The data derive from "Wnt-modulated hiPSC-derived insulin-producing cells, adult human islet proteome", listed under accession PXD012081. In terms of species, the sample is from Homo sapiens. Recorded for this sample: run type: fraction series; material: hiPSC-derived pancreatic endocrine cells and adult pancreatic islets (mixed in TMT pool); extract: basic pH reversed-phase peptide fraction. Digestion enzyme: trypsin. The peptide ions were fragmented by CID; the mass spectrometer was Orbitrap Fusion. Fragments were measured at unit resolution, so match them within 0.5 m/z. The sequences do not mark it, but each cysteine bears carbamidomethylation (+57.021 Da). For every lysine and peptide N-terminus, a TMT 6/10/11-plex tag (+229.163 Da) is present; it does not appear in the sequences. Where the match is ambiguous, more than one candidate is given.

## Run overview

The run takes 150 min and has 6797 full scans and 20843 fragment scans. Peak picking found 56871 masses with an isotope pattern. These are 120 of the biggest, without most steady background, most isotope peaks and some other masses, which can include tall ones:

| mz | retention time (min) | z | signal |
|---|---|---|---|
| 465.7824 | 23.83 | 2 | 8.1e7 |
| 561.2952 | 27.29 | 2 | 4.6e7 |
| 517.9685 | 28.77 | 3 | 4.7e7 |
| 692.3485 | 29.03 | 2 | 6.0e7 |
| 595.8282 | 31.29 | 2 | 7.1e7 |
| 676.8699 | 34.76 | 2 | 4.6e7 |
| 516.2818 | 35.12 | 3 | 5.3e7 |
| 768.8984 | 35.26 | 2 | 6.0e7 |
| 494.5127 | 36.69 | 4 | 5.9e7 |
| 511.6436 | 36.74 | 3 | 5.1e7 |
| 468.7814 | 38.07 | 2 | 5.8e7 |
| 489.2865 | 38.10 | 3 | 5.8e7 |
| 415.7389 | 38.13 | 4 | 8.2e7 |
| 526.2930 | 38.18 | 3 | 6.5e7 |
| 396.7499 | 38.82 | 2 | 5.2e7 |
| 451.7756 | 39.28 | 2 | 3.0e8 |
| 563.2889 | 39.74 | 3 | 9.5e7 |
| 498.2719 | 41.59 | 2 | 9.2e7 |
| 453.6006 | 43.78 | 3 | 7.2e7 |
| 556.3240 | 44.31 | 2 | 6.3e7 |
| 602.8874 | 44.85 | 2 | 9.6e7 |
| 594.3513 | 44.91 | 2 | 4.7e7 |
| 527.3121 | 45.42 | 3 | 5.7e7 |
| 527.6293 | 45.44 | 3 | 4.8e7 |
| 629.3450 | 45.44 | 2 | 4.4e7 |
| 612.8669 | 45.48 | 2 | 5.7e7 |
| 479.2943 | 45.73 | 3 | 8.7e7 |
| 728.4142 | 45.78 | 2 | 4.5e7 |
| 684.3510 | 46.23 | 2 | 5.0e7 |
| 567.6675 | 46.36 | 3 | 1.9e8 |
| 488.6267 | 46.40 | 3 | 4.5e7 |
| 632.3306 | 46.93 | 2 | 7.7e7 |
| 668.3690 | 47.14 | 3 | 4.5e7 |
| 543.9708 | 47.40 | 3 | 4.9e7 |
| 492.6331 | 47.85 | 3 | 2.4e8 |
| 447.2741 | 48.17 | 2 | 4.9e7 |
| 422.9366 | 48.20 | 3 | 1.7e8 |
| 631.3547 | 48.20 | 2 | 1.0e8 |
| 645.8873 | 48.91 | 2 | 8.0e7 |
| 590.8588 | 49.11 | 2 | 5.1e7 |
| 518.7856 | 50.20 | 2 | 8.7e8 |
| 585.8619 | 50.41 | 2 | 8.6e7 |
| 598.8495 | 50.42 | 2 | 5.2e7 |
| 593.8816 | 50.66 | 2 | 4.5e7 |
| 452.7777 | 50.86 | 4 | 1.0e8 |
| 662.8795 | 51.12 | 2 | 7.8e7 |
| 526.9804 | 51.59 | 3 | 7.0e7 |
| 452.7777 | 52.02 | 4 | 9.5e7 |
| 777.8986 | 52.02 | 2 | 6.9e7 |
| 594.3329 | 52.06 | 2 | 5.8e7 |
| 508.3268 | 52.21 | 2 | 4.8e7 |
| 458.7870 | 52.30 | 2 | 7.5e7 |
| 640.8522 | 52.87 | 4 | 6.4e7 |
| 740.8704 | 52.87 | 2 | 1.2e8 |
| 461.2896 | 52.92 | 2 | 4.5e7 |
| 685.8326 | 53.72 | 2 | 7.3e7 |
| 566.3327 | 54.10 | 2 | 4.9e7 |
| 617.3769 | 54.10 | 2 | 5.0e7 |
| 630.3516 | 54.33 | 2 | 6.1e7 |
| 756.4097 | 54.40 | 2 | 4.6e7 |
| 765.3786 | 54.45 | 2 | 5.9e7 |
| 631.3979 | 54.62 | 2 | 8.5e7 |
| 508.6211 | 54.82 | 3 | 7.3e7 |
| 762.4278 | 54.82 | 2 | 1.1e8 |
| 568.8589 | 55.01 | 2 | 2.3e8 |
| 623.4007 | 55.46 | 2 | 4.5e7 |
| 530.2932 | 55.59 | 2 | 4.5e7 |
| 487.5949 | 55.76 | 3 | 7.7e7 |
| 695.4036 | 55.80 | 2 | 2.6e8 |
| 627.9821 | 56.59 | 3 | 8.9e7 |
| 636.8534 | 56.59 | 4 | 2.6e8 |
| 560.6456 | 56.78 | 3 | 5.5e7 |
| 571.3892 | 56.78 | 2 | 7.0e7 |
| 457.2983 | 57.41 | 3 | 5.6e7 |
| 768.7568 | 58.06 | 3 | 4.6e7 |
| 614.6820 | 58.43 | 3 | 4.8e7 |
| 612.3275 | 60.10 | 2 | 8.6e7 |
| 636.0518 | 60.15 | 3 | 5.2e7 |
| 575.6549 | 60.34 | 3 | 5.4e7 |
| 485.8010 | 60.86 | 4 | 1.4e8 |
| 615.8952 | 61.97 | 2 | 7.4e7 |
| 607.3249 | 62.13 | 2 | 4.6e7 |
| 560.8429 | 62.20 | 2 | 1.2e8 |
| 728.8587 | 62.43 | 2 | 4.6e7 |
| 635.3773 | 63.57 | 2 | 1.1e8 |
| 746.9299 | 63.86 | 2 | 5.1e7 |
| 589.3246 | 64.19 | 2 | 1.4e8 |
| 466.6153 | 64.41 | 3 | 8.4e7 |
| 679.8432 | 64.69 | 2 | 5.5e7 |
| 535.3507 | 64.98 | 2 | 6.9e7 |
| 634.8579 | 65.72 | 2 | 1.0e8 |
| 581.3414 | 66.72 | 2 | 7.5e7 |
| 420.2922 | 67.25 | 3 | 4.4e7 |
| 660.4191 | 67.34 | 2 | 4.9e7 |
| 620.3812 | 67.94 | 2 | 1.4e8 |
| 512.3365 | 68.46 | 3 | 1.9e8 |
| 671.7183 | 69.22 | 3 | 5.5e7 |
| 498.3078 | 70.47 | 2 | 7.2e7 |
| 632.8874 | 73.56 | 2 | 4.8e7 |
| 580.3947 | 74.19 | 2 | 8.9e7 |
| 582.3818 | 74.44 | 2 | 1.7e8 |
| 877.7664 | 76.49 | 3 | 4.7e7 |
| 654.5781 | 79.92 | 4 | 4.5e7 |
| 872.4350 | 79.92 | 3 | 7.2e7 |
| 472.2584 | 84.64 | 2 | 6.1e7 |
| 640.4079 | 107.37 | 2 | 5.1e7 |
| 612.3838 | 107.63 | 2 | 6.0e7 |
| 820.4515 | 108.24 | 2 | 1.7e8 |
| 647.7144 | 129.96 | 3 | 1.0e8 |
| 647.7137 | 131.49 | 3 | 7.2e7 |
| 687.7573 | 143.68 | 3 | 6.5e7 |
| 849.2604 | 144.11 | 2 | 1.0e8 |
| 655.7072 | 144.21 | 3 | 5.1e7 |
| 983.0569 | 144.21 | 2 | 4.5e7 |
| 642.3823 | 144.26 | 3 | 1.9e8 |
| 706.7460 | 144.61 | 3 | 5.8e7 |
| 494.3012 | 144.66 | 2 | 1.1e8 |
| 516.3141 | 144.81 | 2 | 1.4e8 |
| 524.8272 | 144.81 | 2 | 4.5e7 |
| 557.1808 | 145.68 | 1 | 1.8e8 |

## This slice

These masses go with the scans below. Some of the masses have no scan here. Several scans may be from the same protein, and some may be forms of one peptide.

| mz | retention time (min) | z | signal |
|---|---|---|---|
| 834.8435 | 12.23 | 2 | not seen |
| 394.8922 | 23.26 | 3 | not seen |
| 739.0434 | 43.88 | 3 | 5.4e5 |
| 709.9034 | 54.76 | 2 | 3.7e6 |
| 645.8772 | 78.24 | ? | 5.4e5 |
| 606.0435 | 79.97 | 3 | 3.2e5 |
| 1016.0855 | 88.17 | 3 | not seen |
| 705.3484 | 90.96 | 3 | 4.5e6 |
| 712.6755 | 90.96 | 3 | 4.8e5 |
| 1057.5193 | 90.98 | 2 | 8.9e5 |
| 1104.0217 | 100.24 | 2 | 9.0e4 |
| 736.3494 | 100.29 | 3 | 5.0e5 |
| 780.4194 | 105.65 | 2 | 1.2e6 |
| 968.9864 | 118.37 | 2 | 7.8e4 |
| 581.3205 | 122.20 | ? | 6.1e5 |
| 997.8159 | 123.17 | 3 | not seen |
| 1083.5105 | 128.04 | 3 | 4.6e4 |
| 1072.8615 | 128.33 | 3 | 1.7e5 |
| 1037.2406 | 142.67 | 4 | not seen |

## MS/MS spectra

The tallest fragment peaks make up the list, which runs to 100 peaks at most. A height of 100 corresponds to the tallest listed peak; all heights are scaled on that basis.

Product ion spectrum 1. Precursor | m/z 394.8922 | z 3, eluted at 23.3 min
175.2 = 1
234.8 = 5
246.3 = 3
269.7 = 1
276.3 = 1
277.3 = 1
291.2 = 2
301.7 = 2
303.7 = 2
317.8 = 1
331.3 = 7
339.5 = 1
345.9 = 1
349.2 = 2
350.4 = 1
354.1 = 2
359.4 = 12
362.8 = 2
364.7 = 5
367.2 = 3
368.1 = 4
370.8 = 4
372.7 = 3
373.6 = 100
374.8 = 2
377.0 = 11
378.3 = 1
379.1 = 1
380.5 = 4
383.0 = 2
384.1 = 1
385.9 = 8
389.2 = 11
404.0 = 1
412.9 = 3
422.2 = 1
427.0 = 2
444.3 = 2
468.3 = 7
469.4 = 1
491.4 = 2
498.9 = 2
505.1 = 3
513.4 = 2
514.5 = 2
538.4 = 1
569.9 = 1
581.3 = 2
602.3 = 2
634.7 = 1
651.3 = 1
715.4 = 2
Candidate peptides:
* M[+15.9949]PQLHGVR [98%]
Source protein: ORM1-like protein 1 (ORMDL1, Q9P0S3)
Fragment matches: 377.0 = b1, 389.2 = p-18^3, 331.3 = y3, 468.3 = y4, 234.8 = y4^2, 427.0 = b5^2, 469.4 = y4+i

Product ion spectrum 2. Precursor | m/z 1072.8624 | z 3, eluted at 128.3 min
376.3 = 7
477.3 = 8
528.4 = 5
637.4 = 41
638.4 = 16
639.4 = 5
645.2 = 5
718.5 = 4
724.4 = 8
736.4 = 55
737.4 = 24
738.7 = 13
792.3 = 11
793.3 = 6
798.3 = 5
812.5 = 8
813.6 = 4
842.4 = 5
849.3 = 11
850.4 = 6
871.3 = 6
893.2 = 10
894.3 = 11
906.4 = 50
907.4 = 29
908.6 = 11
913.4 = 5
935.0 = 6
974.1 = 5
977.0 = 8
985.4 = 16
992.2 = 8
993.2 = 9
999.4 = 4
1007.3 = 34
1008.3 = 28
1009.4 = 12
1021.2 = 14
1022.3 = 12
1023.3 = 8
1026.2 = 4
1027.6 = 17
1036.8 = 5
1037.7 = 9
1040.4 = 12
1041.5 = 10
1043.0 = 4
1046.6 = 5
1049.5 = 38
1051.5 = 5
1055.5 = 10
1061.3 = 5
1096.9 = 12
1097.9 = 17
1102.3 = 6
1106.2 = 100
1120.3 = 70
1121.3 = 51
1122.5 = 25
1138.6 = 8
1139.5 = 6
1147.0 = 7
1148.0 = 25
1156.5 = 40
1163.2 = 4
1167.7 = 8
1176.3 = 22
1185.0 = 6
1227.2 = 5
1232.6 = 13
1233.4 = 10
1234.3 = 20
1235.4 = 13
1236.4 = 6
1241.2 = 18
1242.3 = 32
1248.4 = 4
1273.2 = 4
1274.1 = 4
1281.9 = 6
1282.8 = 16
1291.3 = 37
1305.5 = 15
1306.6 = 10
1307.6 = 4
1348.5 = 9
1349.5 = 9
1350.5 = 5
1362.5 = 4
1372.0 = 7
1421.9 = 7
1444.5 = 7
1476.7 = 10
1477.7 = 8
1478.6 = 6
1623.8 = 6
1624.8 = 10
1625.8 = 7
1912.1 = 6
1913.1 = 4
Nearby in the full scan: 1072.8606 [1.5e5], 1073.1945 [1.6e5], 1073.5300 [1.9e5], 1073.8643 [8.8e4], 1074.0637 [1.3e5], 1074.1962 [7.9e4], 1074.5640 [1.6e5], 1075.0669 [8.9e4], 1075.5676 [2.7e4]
Candidate peptides:
* TGPCFTQVNNQM[+15.9949]CQGQLTGIVCTK [99%]
Source protein: Fibrillin-2 (FBN2, P35556)
Fragment matches: 1120.3 = b8 or y8, 736.4 = y4, 906.4 = y6, 637.4 = y3, 1007.3 = y7, 907.4 = y6+i, 737.4 = y4+i, 1234.3 = b9, 1241.2 = b20^2, 985.4 = b15^2, 638.4 = y3+i, 1305.5 = y10, 1021.2 = b7, 738.7 = b11^2, 1235.4 = b9+i, 849.3 = y5, 792.3 = b5, 1476.7 = b11, 1306.6 = y10+i, 893.2 = b6, 1348.5 = b10, 1349.5 = b10+i, 812.5 = b12^2, 1477.7 = b11+i, 1147.0 = b18-18^2, 850.4 = y5+i, 793.3 = b5+i, 935.0 = y14^2, 645.2 = b4, 1248.4 = y9

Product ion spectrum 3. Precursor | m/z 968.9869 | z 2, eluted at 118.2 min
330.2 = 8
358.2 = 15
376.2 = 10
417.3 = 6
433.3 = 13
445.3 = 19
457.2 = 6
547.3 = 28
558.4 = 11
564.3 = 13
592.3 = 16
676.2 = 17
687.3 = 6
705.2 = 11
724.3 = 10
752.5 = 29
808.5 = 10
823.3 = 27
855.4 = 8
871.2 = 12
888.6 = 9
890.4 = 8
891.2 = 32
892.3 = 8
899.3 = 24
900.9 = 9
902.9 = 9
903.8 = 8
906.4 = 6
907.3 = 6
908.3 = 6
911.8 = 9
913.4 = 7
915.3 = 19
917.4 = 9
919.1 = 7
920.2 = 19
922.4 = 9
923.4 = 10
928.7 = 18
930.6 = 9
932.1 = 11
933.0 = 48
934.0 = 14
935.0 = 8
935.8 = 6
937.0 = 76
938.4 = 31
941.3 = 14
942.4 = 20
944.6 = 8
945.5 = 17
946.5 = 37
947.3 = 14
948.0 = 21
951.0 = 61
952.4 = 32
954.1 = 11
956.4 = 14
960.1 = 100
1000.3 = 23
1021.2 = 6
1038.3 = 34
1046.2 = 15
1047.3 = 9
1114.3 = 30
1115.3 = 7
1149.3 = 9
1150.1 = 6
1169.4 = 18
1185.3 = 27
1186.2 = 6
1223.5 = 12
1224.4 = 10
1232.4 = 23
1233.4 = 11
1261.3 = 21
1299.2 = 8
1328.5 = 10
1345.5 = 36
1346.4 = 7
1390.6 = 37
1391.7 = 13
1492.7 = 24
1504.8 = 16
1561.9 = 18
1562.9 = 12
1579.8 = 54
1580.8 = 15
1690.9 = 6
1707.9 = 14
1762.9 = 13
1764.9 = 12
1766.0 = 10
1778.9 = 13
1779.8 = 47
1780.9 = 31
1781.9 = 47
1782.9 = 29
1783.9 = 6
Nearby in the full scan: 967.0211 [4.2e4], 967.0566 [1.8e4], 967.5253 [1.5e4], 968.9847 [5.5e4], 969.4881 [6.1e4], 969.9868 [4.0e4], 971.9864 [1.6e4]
Candidate peptides:
* QSFCFTNFENGK [99%]
Source protein: Fibrillin-2 (FBN2, P35556)
Fragment matches: 960.1 = p-18^2, 1579.8 = y11, 1390.6 = b9, 1345.5 = y9, 1038.3 = y7, 1114.3 = b7, 752.5 = b4, 547.3 = y3, 1185.3 = y8, 823.3 = y5, 899.3 = b5, 1492.7 = y10, 1000.3 = b6, 445.3 = b2, 676.2 = y4, 1504.8 = b10, 592.3 = b3, 358.2 = b1, 1580.8 = y11+i, 1391.7 = b9+i, 433.3 = y2, 564.3 = a3, 871.2 = a5, 724.3 = a4, 376.2 = y1, 1328.5 = y9-17, 330.2 = a1, 1115.3 = b7+i, 1346.4 = y9+i, 417.3 = a2, 1186.2 = y8+i

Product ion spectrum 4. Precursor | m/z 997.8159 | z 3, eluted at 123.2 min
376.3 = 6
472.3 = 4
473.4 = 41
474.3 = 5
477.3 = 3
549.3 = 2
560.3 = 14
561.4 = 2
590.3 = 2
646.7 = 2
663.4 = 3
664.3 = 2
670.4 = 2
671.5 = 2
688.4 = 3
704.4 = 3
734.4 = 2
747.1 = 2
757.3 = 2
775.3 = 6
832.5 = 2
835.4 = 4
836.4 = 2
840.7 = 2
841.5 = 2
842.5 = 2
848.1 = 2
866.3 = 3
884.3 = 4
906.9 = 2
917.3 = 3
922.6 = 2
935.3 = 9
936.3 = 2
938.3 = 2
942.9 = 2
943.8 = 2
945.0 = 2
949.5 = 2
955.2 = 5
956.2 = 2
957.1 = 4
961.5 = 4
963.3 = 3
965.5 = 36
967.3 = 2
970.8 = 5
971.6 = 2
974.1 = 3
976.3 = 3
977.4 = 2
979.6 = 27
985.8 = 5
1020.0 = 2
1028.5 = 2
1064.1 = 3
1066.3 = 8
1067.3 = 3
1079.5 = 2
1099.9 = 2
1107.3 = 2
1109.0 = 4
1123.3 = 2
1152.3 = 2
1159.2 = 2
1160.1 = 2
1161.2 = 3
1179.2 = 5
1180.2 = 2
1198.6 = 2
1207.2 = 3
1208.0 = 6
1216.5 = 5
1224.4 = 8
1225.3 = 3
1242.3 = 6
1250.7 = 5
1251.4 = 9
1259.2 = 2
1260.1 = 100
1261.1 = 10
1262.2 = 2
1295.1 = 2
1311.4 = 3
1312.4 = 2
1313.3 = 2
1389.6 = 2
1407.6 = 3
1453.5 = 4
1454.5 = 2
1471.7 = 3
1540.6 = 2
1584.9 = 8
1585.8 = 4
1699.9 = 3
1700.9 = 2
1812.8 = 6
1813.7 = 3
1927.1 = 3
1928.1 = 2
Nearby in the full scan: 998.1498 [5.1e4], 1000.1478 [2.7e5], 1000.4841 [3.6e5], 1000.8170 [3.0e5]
Candidate peptides:
* VGYTTDISGTSCIDLDECSQSPK [99%]
Source protein: Fibrillin-2 (FBN2, P35556)
Fragment matches: 1260.1 = b21^2, 473.4 = y2, 979.6 = b7, 560.3 = y3, 935.3 = y6 or y14^2, 1251.4 = b21-18^2 or b21-17^2, 1224.4 = b10, 1584.9 = b13, 1066.3 = b8, 775.3 = y5, 1812.8 = b15, 474.3 = y2+i, 1216.5 = b20^2, 1109.0 = b18^2, 1585.8 = b13+i, 884.3 = y13^2, 963.3 = y15^2, 688.4 = y4, 866.3 = b6, 1407.6 = y10, 1225.3 = b10+i, 1067.3 = b8+i, 1699.9 = b14, 1311.4 = b11, 1813.7 = b15+i, 704.4 = y10^2, 1471.7 = b12, 549.3 = b3, 906.9 = b15^2, 1020.0 = b17-18^2, 1700.9 = b14+i, 561.4 = y3+i, 1312.4 = b11+i

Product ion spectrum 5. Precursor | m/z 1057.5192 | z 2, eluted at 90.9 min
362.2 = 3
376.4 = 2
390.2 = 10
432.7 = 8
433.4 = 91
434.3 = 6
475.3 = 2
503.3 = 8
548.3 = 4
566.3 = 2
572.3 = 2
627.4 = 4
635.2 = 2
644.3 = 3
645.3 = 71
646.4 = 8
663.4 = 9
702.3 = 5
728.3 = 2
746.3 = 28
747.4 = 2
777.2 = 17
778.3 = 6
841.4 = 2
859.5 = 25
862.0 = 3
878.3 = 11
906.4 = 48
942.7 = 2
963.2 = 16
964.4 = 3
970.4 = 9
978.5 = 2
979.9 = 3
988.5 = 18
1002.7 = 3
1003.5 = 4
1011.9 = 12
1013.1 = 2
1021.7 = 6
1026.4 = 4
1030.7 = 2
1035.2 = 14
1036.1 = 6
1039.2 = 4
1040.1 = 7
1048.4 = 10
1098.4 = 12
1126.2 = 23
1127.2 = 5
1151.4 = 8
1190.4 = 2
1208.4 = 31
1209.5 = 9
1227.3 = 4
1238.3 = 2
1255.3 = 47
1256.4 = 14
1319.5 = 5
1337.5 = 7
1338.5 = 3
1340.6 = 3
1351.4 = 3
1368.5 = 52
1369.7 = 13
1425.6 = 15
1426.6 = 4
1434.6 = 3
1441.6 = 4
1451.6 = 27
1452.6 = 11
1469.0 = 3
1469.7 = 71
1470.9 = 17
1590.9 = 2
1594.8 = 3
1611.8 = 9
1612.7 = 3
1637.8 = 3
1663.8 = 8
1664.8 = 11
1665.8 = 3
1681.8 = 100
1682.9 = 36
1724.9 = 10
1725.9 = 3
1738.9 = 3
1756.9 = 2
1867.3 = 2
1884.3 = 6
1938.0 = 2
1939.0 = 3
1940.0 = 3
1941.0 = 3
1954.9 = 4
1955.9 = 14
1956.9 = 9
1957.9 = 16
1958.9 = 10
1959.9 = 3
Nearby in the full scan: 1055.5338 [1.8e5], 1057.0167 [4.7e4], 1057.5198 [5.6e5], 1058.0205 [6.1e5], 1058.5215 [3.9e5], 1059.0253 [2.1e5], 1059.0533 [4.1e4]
Candidate peptides:
* CLCNEGYELTPDGK [99%]
Source protein: Fibrillin-2 (FBN2, P35556)
Fragment matches: 1681.8 = b12, 433.4 = y2, 645.3 = y4, 1469.7 = b10, 1368.5 = b9, 906.4 = b5, 1255.3 = b8, 1682.9 = b12+i, 1208.4 = y9, 746.3 = y5, 1451.6 = y11, 859.5 = y6, 1126.2 = b7, 988.5 = y7, 777.2 = b4, 963.2 = b6, 1256.4 = b8+i, 1098.4 = a7, 878.3 = a5, 1664.8 = b12-17, 1724.9 = y13, 390.2 = b1, 1048.4 = p-18^2, 1209.5 = y9+i, 1611.8 = y12, 970.4 = y7-18, 663.4 = b3, 503.3 = b2, 1663.8 = b12-18, 1151.4 = y8, 646.4 = y4+i, 1337.5 = y10, 434.3 = y2+i, 778.3 = b4+i, 1319.5 = y10-18, 1127.2 = b7+i, 1441.6 = a10, 627.4 = y4-18, 548.3 = y3, 362.2 = a1, 1665.8 = b12-17+i, 1434.6 = y11-17, 1340.6 = a9, 1738.9 = b13, 1351.4 = b9-17, 1338.5 = y10+i, 1612.7 = y12+i, 1725.9 = y13+i, 964.4 = b6+i, 1238.3 = b8-17, 1190.4 = y9-18, 635.2 = a3, 728.3 = y5-18, 376.4 = y1, 747.4 = y5+i, 841.4 = y6-18, 475.3 = a2

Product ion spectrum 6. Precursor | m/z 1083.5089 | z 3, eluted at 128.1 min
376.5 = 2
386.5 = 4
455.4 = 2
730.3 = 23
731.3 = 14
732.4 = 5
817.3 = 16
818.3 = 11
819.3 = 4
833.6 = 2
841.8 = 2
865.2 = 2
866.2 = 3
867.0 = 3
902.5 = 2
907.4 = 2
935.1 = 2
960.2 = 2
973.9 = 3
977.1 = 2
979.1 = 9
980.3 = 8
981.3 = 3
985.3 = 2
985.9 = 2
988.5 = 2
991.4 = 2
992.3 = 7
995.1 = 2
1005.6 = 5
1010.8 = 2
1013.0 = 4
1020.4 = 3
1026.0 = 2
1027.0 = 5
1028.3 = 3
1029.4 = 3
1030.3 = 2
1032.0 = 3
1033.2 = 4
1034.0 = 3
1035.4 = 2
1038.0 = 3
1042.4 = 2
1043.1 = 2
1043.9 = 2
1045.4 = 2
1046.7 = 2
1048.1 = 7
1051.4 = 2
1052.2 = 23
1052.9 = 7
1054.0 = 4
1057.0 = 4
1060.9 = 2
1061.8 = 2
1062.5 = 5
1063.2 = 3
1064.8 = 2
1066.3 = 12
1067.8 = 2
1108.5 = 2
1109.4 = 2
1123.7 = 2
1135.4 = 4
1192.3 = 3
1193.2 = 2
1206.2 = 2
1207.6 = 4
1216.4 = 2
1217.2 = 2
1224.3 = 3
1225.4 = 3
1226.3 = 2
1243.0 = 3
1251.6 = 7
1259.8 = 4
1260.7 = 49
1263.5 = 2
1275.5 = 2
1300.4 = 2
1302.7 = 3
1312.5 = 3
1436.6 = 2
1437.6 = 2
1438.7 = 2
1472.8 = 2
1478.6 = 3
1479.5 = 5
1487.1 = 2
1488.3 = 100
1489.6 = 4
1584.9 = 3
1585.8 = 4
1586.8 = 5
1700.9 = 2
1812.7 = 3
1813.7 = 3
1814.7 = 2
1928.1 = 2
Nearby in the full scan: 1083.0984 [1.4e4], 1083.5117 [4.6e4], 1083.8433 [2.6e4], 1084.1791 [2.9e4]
Compared with scan 4, this peptide measures about 257.08 Da heavier. Recurring here: scan 4's b6, b8, b10 and b15. Moved by the same mass, divided by the ion's charge: that scan's y2 to 730.3 (y4 here), y3 to 817.3 (y5 here), y13^2 to 1013.0 (y15^2 here).
Candidate peptides:
* VGYTTDISGTSCIDLDECSQSPKPC [99%]
Source protein: Fibrillin-2 (FBN2, P35556)
Fragment matches: 730.3 = y4, 817.3 = y5, 731.3 = y4+i, 1066.3 = b8, 979.1 = b7, 1013.0 = y15^2, 1135.4 = y18^2, 1813.7 = b15+i, 866.2 = b6, 1224.3 = b10, 1192.3 = y8, 1812.7 = b15, 1193.2 = y8+i, 1487.1 = b23^2

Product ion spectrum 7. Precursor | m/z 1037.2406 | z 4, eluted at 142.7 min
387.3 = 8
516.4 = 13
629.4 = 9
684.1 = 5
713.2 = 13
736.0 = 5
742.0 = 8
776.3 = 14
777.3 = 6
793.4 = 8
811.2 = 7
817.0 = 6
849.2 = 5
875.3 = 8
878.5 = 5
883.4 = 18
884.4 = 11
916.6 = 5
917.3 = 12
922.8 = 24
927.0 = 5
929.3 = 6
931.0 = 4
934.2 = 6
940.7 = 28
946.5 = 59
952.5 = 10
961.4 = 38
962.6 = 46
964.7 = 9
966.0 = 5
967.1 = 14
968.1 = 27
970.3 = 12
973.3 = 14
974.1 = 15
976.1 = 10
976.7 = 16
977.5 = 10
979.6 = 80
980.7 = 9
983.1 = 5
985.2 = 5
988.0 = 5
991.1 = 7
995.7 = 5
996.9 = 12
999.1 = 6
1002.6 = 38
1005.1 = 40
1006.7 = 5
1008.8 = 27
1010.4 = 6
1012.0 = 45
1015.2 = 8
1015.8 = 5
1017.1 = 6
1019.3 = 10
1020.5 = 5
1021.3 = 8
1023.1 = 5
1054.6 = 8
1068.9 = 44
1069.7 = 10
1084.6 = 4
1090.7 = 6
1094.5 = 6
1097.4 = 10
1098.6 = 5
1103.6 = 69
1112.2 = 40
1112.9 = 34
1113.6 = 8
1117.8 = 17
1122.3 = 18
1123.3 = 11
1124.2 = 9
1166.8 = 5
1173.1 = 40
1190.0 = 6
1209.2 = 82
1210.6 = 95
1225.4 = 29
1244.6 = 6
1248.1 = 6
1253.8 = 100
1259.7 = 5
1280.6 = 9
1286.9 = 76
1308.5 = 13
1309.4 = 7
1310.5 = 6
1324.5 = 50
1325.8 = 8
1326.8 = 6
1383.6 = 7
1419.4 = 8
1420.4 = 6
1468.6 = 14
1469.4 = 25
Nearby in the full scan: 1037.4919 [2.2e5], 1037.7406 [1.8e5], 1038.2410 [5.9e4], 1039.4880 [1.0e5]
Candidate peptides:
* DGAQHAVLANCHFDSVANSPGASDDAVSCSVM[+15.9949]LEVLR at M+1 [98%]
Source protein: Endoplasmic reticulum metallopeptidase 1 (ERMP1, Q7Z2K6)
Fragment matches: 1253.8 = b34^3, 1210.6 = b33^3, 1209.2 = y10, 979.6 = b27^3, 946.5 = b26^3, 1012.0 = b17^2, 1068.9 = b18^2, 1112.2 = b19^2, 1005.1 = y19^2, 961.4 = y18^2, 1225.4 = b22^2, 922.8 = b25^3, 883.4 = b14^2, 1122.3 = y9, 776.3 = y6, 1468.6 = b27^2, 1308.5 = y11, 1123.3 = y9+i, 1097.4 = y21^2, 629.4 = y5, 875.3 = y7, 1021.3 = b8, 1309.4 = y11+i, 1383.6 = b25^2, 777.3 = y6+i

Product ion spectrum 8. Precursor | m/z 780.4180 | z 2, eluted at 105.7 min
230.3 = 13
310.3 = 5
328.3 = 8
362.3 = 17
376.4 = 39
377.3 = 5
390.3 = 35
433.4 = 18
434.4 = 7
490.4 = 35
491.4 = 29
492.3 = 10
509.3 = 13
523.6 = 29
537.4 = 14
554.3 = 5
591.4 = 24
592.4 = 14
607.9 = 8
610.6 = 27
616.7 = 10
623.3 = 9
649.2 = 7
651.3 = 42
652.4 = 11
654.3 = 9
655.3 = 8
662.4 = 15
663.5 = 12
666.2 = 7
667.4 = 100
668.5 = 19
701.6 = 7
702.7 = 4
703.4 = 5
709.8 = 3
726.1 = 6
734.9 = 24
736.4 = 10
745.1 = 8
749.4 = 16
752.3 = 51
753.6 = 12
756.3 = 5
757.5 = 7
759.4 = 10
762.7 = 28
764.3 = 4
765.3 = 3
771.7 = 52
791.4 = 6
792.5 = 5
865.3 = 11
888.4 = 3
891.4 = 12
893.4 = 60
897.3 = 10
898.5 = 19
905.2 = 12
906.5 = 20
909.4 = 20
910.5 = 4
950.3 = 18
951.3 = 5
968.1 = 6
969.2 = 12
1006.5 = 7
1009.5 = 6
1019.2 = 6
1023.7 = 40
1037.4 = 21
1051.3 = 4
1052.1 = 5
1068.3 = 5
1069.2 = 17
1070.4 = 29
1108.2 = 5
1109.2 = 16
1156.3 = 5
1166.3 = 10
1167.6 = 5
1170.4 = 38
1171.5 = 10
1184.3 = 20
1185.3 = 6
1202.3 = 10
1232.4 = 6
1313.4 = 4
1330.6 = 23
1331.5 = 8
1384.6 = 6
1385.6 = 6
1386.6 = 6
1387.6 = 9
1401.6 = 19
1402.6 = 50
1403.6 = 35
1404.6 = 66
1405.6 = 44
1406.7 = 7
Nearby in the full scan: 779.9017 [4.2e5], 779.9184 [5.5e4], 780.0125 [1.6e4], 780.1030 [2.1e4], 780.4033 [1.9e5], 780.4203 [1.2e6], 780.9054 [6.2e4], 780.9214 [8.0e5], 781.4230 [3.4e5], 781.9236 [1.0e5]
Candidate peptides:
* CFNEIGSFK [99%]
Source protein: Fibrillin-2 (FBN2, P35556)
Fragment matches: 667.4 = y4, 893.4 = b5, 771.7 = p-18^2, 651.3 = b3, 1023.7 = y7, 376.4 = y1, 1170.4 = y8, 390.3 = b1, 523.6 = y2, 610.6 = y3, 1037.4 = b7, 909.4 = y6, 668.5 = y4+i, 362.3 = a1, 537.4 = b2, 509.3 = a2, 652.4 = b3+i, 1171.5 = y8+i, 623.3 = a3, 1006.5 = y7-17, 1009.5 = a7, 377.3 = y1+i, 910.5 = y6+i

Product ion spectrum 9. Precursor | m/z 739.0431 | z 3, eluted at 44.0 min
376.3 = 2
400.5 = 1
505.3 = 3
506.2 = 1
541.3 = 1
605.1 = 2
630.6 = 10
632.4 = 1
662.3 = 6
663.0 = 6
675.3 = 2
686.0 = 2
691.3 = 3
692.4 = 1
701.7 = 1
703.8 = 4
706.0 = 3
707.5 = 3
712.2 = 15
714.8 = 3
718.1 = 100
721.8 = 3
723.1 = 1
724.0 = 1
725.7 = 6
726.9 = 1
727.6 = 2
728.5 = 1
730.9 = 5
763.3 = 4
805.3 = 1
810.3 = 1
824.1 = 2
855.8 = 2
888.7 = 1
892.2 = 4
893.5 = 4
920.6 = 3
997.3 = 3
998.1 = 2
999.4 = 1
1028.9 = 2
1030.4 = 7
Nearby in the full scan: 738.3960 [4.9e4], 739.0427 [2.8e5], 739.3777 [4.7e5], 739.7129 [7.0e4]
Candidate peptides:
* KM[+15.9949]ESEEDSNWEK [90%]
Source protein: Golgi phosphoprotein 3-like (GOLPH3L, Q9H4A5)
Fragment matches: 662.3 = b7^2, 920.6 = b11^2, 706.0 = b8^2, 505.3 = y2, 691.3 = y3, 376.3 = y1, 692.4 = y3+i, 506.2 = y2+i

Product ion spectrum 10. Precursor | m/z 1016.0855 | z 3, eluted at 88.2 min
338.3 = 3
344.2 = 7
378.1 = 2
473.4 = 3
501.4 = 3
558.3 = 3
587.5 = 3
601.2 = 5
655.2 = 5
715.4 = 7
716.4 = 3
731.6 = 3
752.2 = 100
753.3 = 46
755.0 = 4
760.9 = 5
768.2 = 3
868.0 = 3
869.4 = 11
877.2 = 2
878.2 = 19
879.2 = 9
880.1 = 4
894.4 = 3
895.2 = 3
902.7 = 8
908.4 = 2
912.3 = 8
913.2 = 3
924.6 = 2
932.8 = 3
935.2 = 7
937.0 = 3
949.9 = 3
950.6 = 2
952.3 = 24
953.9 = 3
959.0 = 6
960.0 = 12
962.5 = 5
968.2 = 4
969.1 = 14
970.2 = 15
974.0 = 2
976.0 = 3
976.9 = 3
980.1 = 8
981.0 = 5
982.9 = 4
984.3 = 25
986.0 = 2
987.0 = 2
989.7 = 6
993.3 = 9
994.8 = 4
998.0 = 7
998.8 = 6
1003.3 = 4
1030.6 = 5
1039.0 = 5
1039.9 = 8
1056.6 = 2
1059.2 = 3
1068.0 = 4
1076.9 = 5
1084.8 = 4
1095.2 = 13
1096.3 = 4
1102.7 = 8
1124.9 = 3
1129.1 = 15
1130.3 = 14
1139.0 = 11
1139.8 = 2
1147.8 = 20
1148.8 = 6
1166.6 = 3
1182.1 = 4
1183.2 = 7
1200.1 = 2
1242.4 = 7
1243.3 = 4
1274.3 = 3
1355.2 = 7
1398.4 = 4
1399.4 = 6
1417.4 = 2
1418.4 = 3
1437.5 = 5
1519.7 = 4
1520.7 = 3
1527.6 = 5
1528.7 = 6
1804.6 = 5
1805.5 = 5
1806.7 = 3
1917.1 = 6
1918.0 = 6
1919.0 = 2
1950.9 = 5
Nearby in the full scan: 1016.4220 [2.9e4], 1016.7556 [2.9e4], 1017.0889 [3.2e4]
Candidate peptides:
* NPCNYGCSN[+0.9840]TEGGYLCGCPPGYYR [70%]
* NPCN[+0.9840]YGCSNTEGGYLCGCPPGYYR [15%]
These differ only in where the modification sits.
Source protein: Fibrillin-2 (FBN2, P35556)
Fragment matches under the best match: 752.2 = y6, 753.3 = y6+i, 952.3 = y8-17, 1147.8 = b18^2, 878.2 = b5, 1129.1 = y9, 969.1 = y8, 1095.2 = b7, 1139.0 = b18-18^2, 879.2 = b5+i, 912.3 = y7, 902.7 = b14^2, 935.2 = b6, 344.2 = b1, 1242.4 = y10, 1805.5 = b14+i, 655.2 = y5, 1527.6 = b11, 1804.6 = b14, 601.2 = b3, 1243.3 = y10+i, 1398.4 = b10, 1096.3 = b7+i, 1084.8 = y19^2, 913.2 = y7+i, 932.8 = y16^2, 731.6 = y12^2, 558.3 = y4, 895.2 = y7-17

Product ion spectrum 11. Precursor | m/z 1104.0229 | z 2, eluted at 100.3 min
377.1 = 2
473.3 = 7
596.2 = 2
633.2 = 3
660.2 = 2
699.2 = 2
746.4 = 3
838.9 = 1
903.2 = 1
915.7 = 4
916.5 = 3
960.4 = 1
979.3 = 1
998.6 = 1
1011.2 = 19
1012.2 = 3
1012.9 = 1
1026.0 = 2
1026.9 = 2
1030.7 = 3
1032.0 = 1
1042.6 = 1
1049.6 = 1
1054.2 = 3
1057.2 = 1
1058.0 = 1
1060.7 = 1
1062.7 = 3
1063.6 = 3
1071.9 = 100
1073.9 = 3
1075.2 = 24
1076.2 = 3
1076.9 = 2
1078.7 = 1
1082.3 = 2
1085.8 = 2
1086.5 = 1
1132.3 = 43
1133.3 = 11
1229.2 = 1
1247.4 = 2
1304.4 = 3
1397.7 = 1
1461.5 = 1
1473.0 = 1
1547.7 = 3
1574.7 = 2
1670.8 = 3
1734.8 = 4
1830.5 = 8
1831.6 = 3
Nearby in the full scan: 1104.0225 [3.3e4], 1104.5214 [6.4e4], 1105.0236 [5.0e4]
Candidate peptides:
* M[+15.9949]PGEGWGDPCELCPK [99%]
Source protein: Fibrillin-2 (FBN2, P35556)
Fragment matches: 1132.3 = y7, 1075.2 = b8, 1133.3 = y7+i, 1830.5 = y14, 473.3 = y2, 915.7 = y14^2, 1734.8 = b13, 1076.2 = b8+i, 633.2 = y3, 746.4 = y4, 1547.7 = y11, 1574.7 = b12, 1461.5 = b11, 960.4 = b7

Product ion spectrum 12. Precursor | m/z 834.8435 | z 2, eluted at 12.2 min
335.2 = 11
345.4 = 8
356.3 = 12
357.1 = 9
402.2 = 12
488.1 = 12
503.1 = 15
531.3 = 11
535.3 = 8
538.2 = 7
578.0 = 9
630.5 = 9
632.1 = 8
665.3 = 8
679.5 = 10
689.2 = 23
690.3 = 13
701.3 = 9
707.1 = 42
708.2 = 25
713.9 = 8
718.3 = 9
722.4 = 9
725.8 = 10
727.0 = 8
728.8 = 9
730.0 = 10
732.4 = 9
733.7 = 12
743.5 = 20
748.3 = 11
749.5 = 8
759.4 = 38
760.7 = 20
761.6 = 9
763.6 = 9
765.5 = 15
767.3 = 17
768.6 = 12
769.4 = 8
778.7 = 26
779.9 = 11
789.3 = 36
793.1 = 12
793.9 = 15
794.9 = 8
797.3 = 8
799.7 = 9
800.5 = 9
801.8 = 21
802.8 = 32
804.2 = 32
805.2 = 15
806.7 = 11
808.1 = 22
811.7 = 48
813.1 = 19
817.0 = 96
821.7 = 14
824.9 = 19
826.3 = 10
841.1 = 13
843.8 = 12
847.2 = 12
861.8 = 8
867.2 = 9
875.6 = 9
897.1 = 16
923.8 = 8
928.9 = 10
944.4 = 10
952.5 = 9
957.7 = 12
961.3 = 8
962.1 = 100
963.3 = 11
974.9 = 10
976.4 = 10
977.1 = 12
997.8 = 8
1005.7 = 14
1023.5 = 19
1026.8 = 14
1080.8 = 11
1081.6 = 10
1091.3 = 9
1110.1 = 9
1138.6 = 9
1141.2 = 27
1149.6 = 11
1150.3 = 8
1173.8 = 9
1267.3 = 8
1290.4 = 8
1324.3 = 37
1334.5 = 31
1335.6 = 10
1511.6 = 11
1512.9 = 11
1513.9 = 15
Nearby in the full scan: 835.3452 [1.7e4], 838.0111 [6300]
Candidate peptides:
* DGEGCVDENECR [99%]
Source protein: Fibrillin-2 (FBN2, P35556)
Fragment matches: 962.1 = b7, 707.1 = y5, 1324.3 = y11, 1334.5 = b10, 708.2 = y5+i, 503.1 = a3, 402.2 = b2, 847.2 = b6, 748.3 = b5, 1335.6 = b10+i, 578.0 = y4, 1091.3 = b8, 1267.3 = y10

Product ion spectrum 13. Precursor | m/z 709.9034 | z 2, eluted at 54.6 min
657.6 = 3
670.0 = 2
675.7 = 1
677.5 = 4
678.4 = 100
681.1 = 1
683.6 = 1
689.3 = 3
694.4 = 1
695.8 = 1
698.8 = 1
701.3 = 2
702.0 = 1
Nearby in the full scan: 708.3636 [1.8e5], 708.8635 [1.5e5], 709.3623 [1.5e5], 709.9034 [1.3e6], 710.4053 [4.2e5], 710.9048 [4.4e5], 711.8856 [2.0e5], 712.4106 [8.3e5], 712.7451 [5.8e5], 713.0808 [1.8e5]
Candidate peptides:
* LQSQVLQAM[+15.9949]R [60%]
Source protein: NADH dehydrogenase [ubiquinone] 1 alpha subcomplex assembly factor 3 (NDUFAF3, Q9BU61), if the peptide is right
Fragment matches: none

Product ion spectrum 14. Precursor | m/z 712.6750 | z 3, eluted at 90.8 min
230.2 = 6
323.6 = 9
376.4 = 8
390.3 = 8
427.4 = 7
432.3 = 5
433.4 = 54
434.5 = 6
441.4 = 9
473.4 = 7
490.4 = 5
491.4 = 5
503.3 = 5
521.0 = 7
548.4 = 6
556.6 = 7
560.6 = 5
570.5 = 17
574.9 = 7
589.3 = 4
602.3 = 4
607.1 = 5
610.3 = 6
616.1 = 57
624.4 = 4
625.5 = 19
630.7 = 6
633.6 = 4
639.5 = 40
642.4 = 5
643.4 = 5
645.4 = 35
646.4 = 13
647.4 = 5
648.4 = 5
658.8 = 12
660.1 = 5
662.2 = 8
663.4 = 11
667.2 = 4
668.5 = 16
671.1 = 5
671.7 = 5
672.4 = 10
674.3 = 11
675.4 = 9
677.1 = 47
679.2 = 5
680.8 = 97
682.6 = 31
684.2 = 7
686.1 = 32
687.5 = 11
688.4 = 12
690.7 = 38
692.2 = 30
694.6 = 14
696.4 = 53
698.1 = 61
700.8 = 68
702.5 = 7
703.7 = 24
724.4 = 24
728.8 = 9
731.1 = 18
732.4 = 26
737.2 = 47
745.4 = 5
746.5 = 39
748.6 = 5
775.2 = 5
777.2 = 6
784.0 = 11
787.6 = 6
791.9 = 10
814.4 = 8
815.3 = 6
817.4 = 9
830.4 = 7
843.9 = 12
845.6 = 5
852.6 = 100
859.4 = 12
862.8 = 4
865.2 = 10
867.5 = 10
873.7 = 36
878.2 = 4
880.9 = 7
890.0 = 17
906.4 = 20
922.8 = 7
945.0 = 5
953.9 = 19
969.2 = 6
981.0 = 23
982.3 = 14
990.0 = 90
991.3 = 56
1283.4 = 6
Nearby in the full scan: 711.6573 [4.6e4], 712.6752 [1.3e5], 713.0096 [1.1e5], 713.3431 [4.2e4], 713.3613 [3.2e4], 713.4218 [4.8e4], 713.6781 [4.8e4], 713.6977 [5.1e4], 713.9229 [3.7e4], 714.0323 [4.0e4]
Compared with scan 5, the neutral mass is about 21.98 Da heavier. Shared peaks include that scan's b2, b3, b5, y1, y2, y3, y4 and y6.
Candidate peptides:
* CLCNEGYELTPDGK and a sodium ion in place of a proton (+21.982 Da), position not fixed by the fragments [90%]
Source protein: Fibrillin-2 (FBN2, P35556)
Fragment matches: 852.6 = b12^2, 680.8 = y10^2, 616.1 = y9^2, 433.4 = y2, 737.2 = y11^2 or b10-18^2, 639.5 = b8^2, 746.5 = y5 or b10^2, 873.7 = y13^2, 645.4 = y4, 906.4 = b5, 646.4 = y4+i, 859.4 = y6, 663.4 = b3, 865.2 = y13-18^2, 817.4 = y12^2, 390.3 = b1, 376.4 = y1, 880.9 = b13^2, 548.4 = y3, 434.5 = y2+i, 503.3 = b2

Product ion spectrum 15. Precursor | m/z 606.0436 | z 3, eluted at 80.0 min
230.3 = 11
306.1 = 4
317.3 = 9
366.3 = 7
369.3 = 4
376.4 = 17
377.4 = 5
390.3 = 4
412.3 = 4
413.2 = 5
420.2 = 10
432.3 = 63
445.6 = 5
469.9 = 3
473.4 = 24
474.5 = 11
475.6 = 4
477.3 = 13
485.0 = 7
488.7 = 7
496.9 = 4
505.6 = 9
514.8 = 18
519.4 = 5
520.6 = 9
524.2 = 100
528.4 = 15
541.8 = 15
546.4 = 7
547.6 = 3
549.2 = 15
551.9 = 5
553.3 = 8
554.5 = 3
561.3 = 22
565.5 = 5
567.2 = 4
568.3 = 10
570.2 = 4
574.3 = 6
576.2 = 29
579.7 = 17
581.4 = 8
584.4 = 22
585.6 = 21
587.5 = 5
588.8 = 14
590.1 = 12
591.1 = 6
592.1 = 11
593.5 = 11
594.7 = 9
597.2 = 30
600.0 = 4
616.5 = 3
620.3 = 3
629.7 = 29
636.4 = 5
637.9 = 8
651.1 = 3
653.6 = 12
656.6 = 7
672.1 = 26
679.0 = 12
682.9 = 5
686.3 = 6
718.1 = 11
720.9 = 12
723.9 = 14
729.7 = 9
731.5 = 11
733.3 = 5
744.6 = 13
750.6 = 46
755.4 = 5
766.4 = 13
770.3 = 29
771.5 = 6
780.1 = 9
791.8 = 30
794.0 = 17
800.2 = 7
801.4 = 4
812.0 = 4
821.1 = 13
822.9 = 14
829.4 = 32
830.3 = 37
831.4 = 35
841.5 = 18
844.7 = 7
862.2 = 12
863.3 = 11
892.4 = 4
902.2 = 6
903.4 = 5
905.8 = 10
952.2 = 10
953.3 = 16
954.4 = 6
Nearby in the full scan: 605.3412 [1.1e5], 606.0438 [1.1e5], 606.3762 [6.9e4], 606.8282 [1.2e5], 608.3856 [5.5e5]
Candidate peptides:
* SPQLDALKEK [99%]
Source protein: Endoplasmic reticulum metallopeptidase 1 (ERMP1, Q7Z2K6)
Fragment matches: 524.2 = y5^2, 432.3 = y3^2, 750.6 = y9^2, 770.3 = b5, 841.5 = b6, 376.4 = y1, 720.9 = b9^2, 317.3 = b1, 637.9 = y7^2, 581.4 = y6^2, 656.6 = b8^2, 771.5 = b5+i, 377.4 = y1+i

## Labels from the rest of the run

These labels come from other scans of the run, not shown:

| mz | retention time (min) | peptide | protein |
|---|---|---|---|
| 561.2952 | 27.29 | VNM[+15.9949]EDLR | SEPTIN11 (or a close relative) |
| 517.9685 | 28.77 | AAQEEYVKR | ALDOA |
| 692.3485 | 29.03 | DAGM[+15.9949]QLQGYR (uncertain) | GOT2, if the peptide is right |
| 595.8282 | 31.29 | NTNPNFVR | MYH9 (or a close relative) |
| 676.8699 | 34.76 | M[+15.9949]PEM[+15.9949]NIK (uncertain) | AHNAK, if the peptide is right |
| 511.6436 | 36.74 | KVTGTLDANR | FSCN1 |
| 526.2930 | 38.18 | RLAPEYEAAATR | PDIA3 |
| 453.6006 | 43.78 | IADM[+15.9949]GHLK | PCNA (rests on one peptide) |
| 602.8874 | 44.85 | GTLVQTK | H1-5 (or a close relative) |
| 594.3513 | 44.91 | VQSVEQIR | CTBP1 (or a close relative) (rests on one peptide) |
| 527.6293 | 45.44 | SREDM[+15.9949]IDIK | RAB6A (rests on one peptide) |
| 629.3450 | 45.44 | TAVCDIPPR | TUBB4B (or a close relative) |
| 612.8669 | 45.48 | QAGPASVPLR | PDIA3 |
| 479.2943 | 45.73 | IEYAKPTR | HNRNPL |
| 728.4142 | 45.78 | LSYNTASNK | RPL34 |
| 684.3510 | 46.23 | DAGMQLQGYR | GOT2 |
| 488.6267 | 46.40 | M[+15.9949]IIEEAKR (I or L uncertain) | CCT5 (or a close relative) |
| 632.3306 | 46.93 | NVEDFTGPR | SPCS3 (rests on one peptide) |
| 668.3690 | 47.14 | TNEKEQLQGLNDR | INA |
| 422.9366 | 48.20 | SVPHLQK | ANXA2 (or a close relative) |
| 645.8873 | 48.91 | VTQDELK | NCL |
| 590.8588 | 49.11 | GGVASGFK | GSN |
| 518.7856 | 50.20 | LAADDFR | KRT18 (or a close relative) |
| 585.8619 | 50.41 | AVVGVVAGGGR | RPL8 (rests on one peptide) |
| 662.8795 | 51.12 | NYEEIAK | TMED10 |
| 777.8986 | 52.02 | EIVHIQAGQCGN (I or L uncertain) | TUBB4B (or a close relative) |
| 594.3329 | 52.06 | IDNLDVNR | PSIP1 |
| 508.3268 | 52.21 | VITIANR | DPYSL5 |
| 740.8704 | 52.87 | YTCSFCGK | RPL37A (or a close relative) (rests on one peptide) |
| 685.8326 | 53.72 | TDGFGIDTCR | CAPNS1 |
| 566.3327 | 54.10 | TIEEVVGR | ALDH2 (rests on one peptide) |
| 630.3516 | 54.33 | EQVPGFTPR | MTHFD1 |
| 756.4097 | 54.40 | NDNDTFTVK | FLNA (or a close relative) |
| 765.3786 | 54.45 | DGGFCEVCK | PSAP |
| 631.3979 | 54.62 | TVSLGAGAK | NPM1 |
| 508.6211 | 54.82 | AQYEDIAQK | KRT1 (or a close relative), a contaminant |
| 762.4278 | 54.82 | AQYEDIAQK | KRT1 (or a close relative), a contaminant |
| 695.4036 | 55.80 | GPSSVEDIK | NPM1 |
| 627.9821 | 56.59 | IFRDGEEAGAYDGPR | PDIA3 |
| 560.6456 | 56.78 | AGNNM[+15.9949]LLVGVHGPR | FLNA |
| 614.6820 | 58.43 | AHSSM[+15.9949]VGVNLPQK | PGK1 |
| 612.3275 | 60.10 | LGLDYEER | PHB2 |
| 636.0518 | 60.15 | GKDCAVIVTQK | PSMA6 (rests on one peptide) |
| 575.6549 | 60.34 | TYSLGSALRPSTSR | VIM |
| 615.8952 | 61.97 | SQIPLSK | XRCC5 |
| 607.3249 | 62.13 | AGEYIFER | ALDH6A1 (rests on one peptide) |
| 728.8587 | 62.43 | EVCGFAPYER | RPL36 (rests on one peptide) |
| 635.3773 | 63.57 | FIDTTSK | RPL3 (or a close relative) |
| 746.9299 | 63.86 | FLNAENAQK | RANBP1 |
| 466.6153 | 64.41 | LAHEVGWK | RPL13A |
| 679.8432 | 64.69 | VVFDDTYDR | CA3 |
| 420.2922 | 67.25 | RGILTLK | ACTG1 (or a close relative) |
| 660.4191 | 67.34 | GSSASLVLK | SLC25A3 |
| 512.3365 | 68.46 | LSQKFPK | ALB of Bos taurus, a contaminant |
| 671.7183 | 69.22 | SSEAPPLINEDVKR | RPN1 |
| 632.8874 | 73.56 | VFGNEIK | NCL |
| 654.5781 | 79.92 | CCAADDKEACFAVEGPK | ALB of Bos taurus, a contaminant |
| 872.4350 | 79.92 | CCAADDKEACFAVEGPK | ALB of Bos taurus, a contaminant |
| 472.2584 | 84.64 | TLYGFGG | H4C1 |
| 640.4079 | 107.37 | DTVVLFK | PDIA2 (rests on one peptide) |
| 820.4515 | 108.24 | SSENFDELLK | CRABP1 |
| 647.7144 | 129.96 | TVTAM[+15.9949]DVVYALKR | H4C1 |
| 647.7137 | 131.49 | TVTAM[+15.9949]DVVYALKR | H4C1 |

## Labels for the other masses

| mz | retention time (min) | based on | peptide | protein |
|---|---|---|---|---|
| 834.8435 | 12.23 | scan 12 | DGEGCVDENECR | FBN2 |
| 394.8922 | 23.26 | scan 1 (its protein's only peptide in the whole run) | M[+15.9949]PQLHGVR | ORMDL1 (rests on one peptide) |
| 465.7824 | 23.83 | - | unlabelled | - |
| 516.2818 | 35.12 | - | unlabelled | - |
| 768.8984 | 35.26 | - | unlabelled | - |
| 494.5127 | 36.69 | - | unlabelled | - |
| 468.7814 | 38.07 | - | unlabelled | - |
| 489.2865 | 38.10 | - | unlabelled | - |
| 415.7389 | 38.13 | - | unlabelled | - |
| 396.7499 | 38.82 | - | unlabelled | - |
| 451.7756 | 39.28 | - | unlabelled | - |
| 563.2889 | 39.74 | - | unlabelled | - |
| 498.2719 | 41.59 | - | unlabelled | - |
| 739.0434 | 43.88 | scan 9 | KM[+15.9949]ESEEDSNWEK | GOLPH3L |
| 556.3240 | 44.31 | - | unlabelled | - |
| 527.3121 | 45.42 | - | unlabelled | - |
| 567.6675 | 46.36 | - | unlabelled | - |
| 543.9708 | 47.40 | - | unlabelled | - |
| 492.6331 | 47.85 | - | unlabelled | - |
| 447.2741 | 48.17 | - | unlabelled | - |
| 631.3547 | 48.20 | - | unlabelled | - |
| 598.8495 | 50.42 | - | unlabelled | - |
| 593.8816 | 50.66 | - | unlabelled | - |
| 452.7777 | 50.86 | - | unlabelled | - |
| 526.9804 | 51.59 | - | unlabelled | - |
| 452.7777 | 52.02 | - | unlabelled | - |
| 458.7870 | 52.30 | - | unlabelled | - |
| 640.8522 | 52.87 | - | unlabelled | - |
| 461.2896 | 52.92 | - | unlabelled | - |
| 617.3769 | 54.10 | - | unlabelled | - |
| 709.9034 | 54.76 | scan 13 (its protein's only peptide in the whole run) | LQSQVLQAM[+15.9949]R (uncertain) | NDUFAF3, if the peptide is right (rests on one peptide) |
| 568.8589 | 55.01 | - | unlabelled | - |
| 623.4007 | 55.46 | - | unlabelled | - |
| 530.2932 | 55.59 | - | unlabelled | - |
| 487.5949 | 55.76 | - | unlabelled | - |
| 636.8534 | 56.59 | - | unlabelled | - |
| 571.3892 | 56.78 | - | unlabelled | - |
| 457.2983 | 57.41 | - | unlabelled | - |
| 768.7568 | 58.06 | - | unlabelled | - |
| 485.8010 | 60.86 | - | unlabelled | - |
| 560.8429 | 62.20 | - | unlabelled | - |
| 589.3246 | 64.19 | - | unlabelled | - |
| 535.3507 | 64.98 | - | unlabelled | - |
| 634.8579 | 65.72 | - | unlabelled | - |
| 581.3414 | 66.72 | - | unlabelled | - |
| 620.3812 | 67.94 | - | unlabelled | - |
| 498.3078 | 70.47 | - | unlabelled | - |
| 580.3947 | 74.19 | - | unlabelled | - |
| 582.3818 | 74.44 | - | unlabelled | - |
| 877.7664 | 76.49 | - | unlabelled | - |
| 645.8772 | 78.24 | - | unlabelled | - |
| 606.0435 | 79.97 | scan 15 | SPQLDALKEK | ERMP1 |
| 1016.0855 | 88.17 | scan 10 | NPCNYGCSN[+0.9840]TEGGYLCGCPPGYYR (site uncertain) | FBN2 |
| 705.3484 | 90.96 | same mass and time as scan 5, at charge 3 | CLCNEGYELTPDGK | FBN2 |
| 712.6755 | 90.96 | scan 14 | CLCNEGYELTPDGK + a sodium ion in place of a proton (+21.982 Da) (site open) | FBN2 |
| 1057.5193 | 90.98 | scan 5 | CLCNEGYELTPDGK | FBN2 |
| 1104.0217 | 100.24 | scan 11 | M[+15.9949]PGEGWGDPCELCPK | FBN2 |
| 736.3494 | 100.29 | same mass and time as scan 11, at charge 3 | M[+15.9949]PGEGWGDPCELCPK | FBN2 |
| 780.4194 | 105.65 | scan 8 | CFNEIGSFK | FBN2 |
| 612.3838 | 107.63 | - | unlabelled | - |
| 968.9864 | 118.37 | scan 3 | QSFCFTNFENGK | FBN2 |
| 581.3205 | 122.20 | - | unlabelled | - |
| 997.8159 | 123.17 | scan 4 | VGYTTDISGTSCIDLDECSQSPK | FBN2 |
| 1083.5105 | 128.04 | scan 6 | VGYTTDISGTSCIDLDECSQSPKPC | FBN2 |
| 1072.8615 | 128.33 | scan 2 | TGPCFTQVNNQM[+15.9949]CQGQLTGIVCTK | FBN2 |
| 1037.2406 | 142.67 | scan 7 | DGAQHAVLANCHFDSVANSPGASDDAVSCSVM[+15.9949]LEVLR at M+1 | ERMP1 |
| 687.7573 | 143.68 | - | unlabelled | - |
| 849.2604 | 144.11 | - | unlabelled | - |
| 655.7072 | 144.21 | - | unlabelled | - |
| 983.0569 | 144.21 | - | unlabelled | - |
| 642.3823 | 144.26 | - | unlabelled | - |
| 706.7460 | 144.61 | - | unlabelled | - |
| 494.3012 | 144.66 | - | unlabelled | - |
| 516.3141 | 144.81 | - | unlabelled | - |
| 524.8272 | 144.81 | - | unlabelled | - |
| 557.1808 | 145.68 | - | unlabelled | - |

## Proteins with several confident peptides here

- Scans 2, 3, 4, 5, 6, 8, 10, 11, 12 and 14: 9 peptides of Fibrillin-2 (FBN2, P35556). These scans cover residues 213-236, 1990-2012, 2101-2112, 2131-2145, 2332-2343, 2478-2502 and 2704-2727 of its 2912 residues.
- Scans 7 and 15: 2 peptides of Endoplasmic reticulum metallopeptidase 1 (ERMP1, Q7Z2K6). These scans cover residues 194-230 and 876-885 of its 904 residues.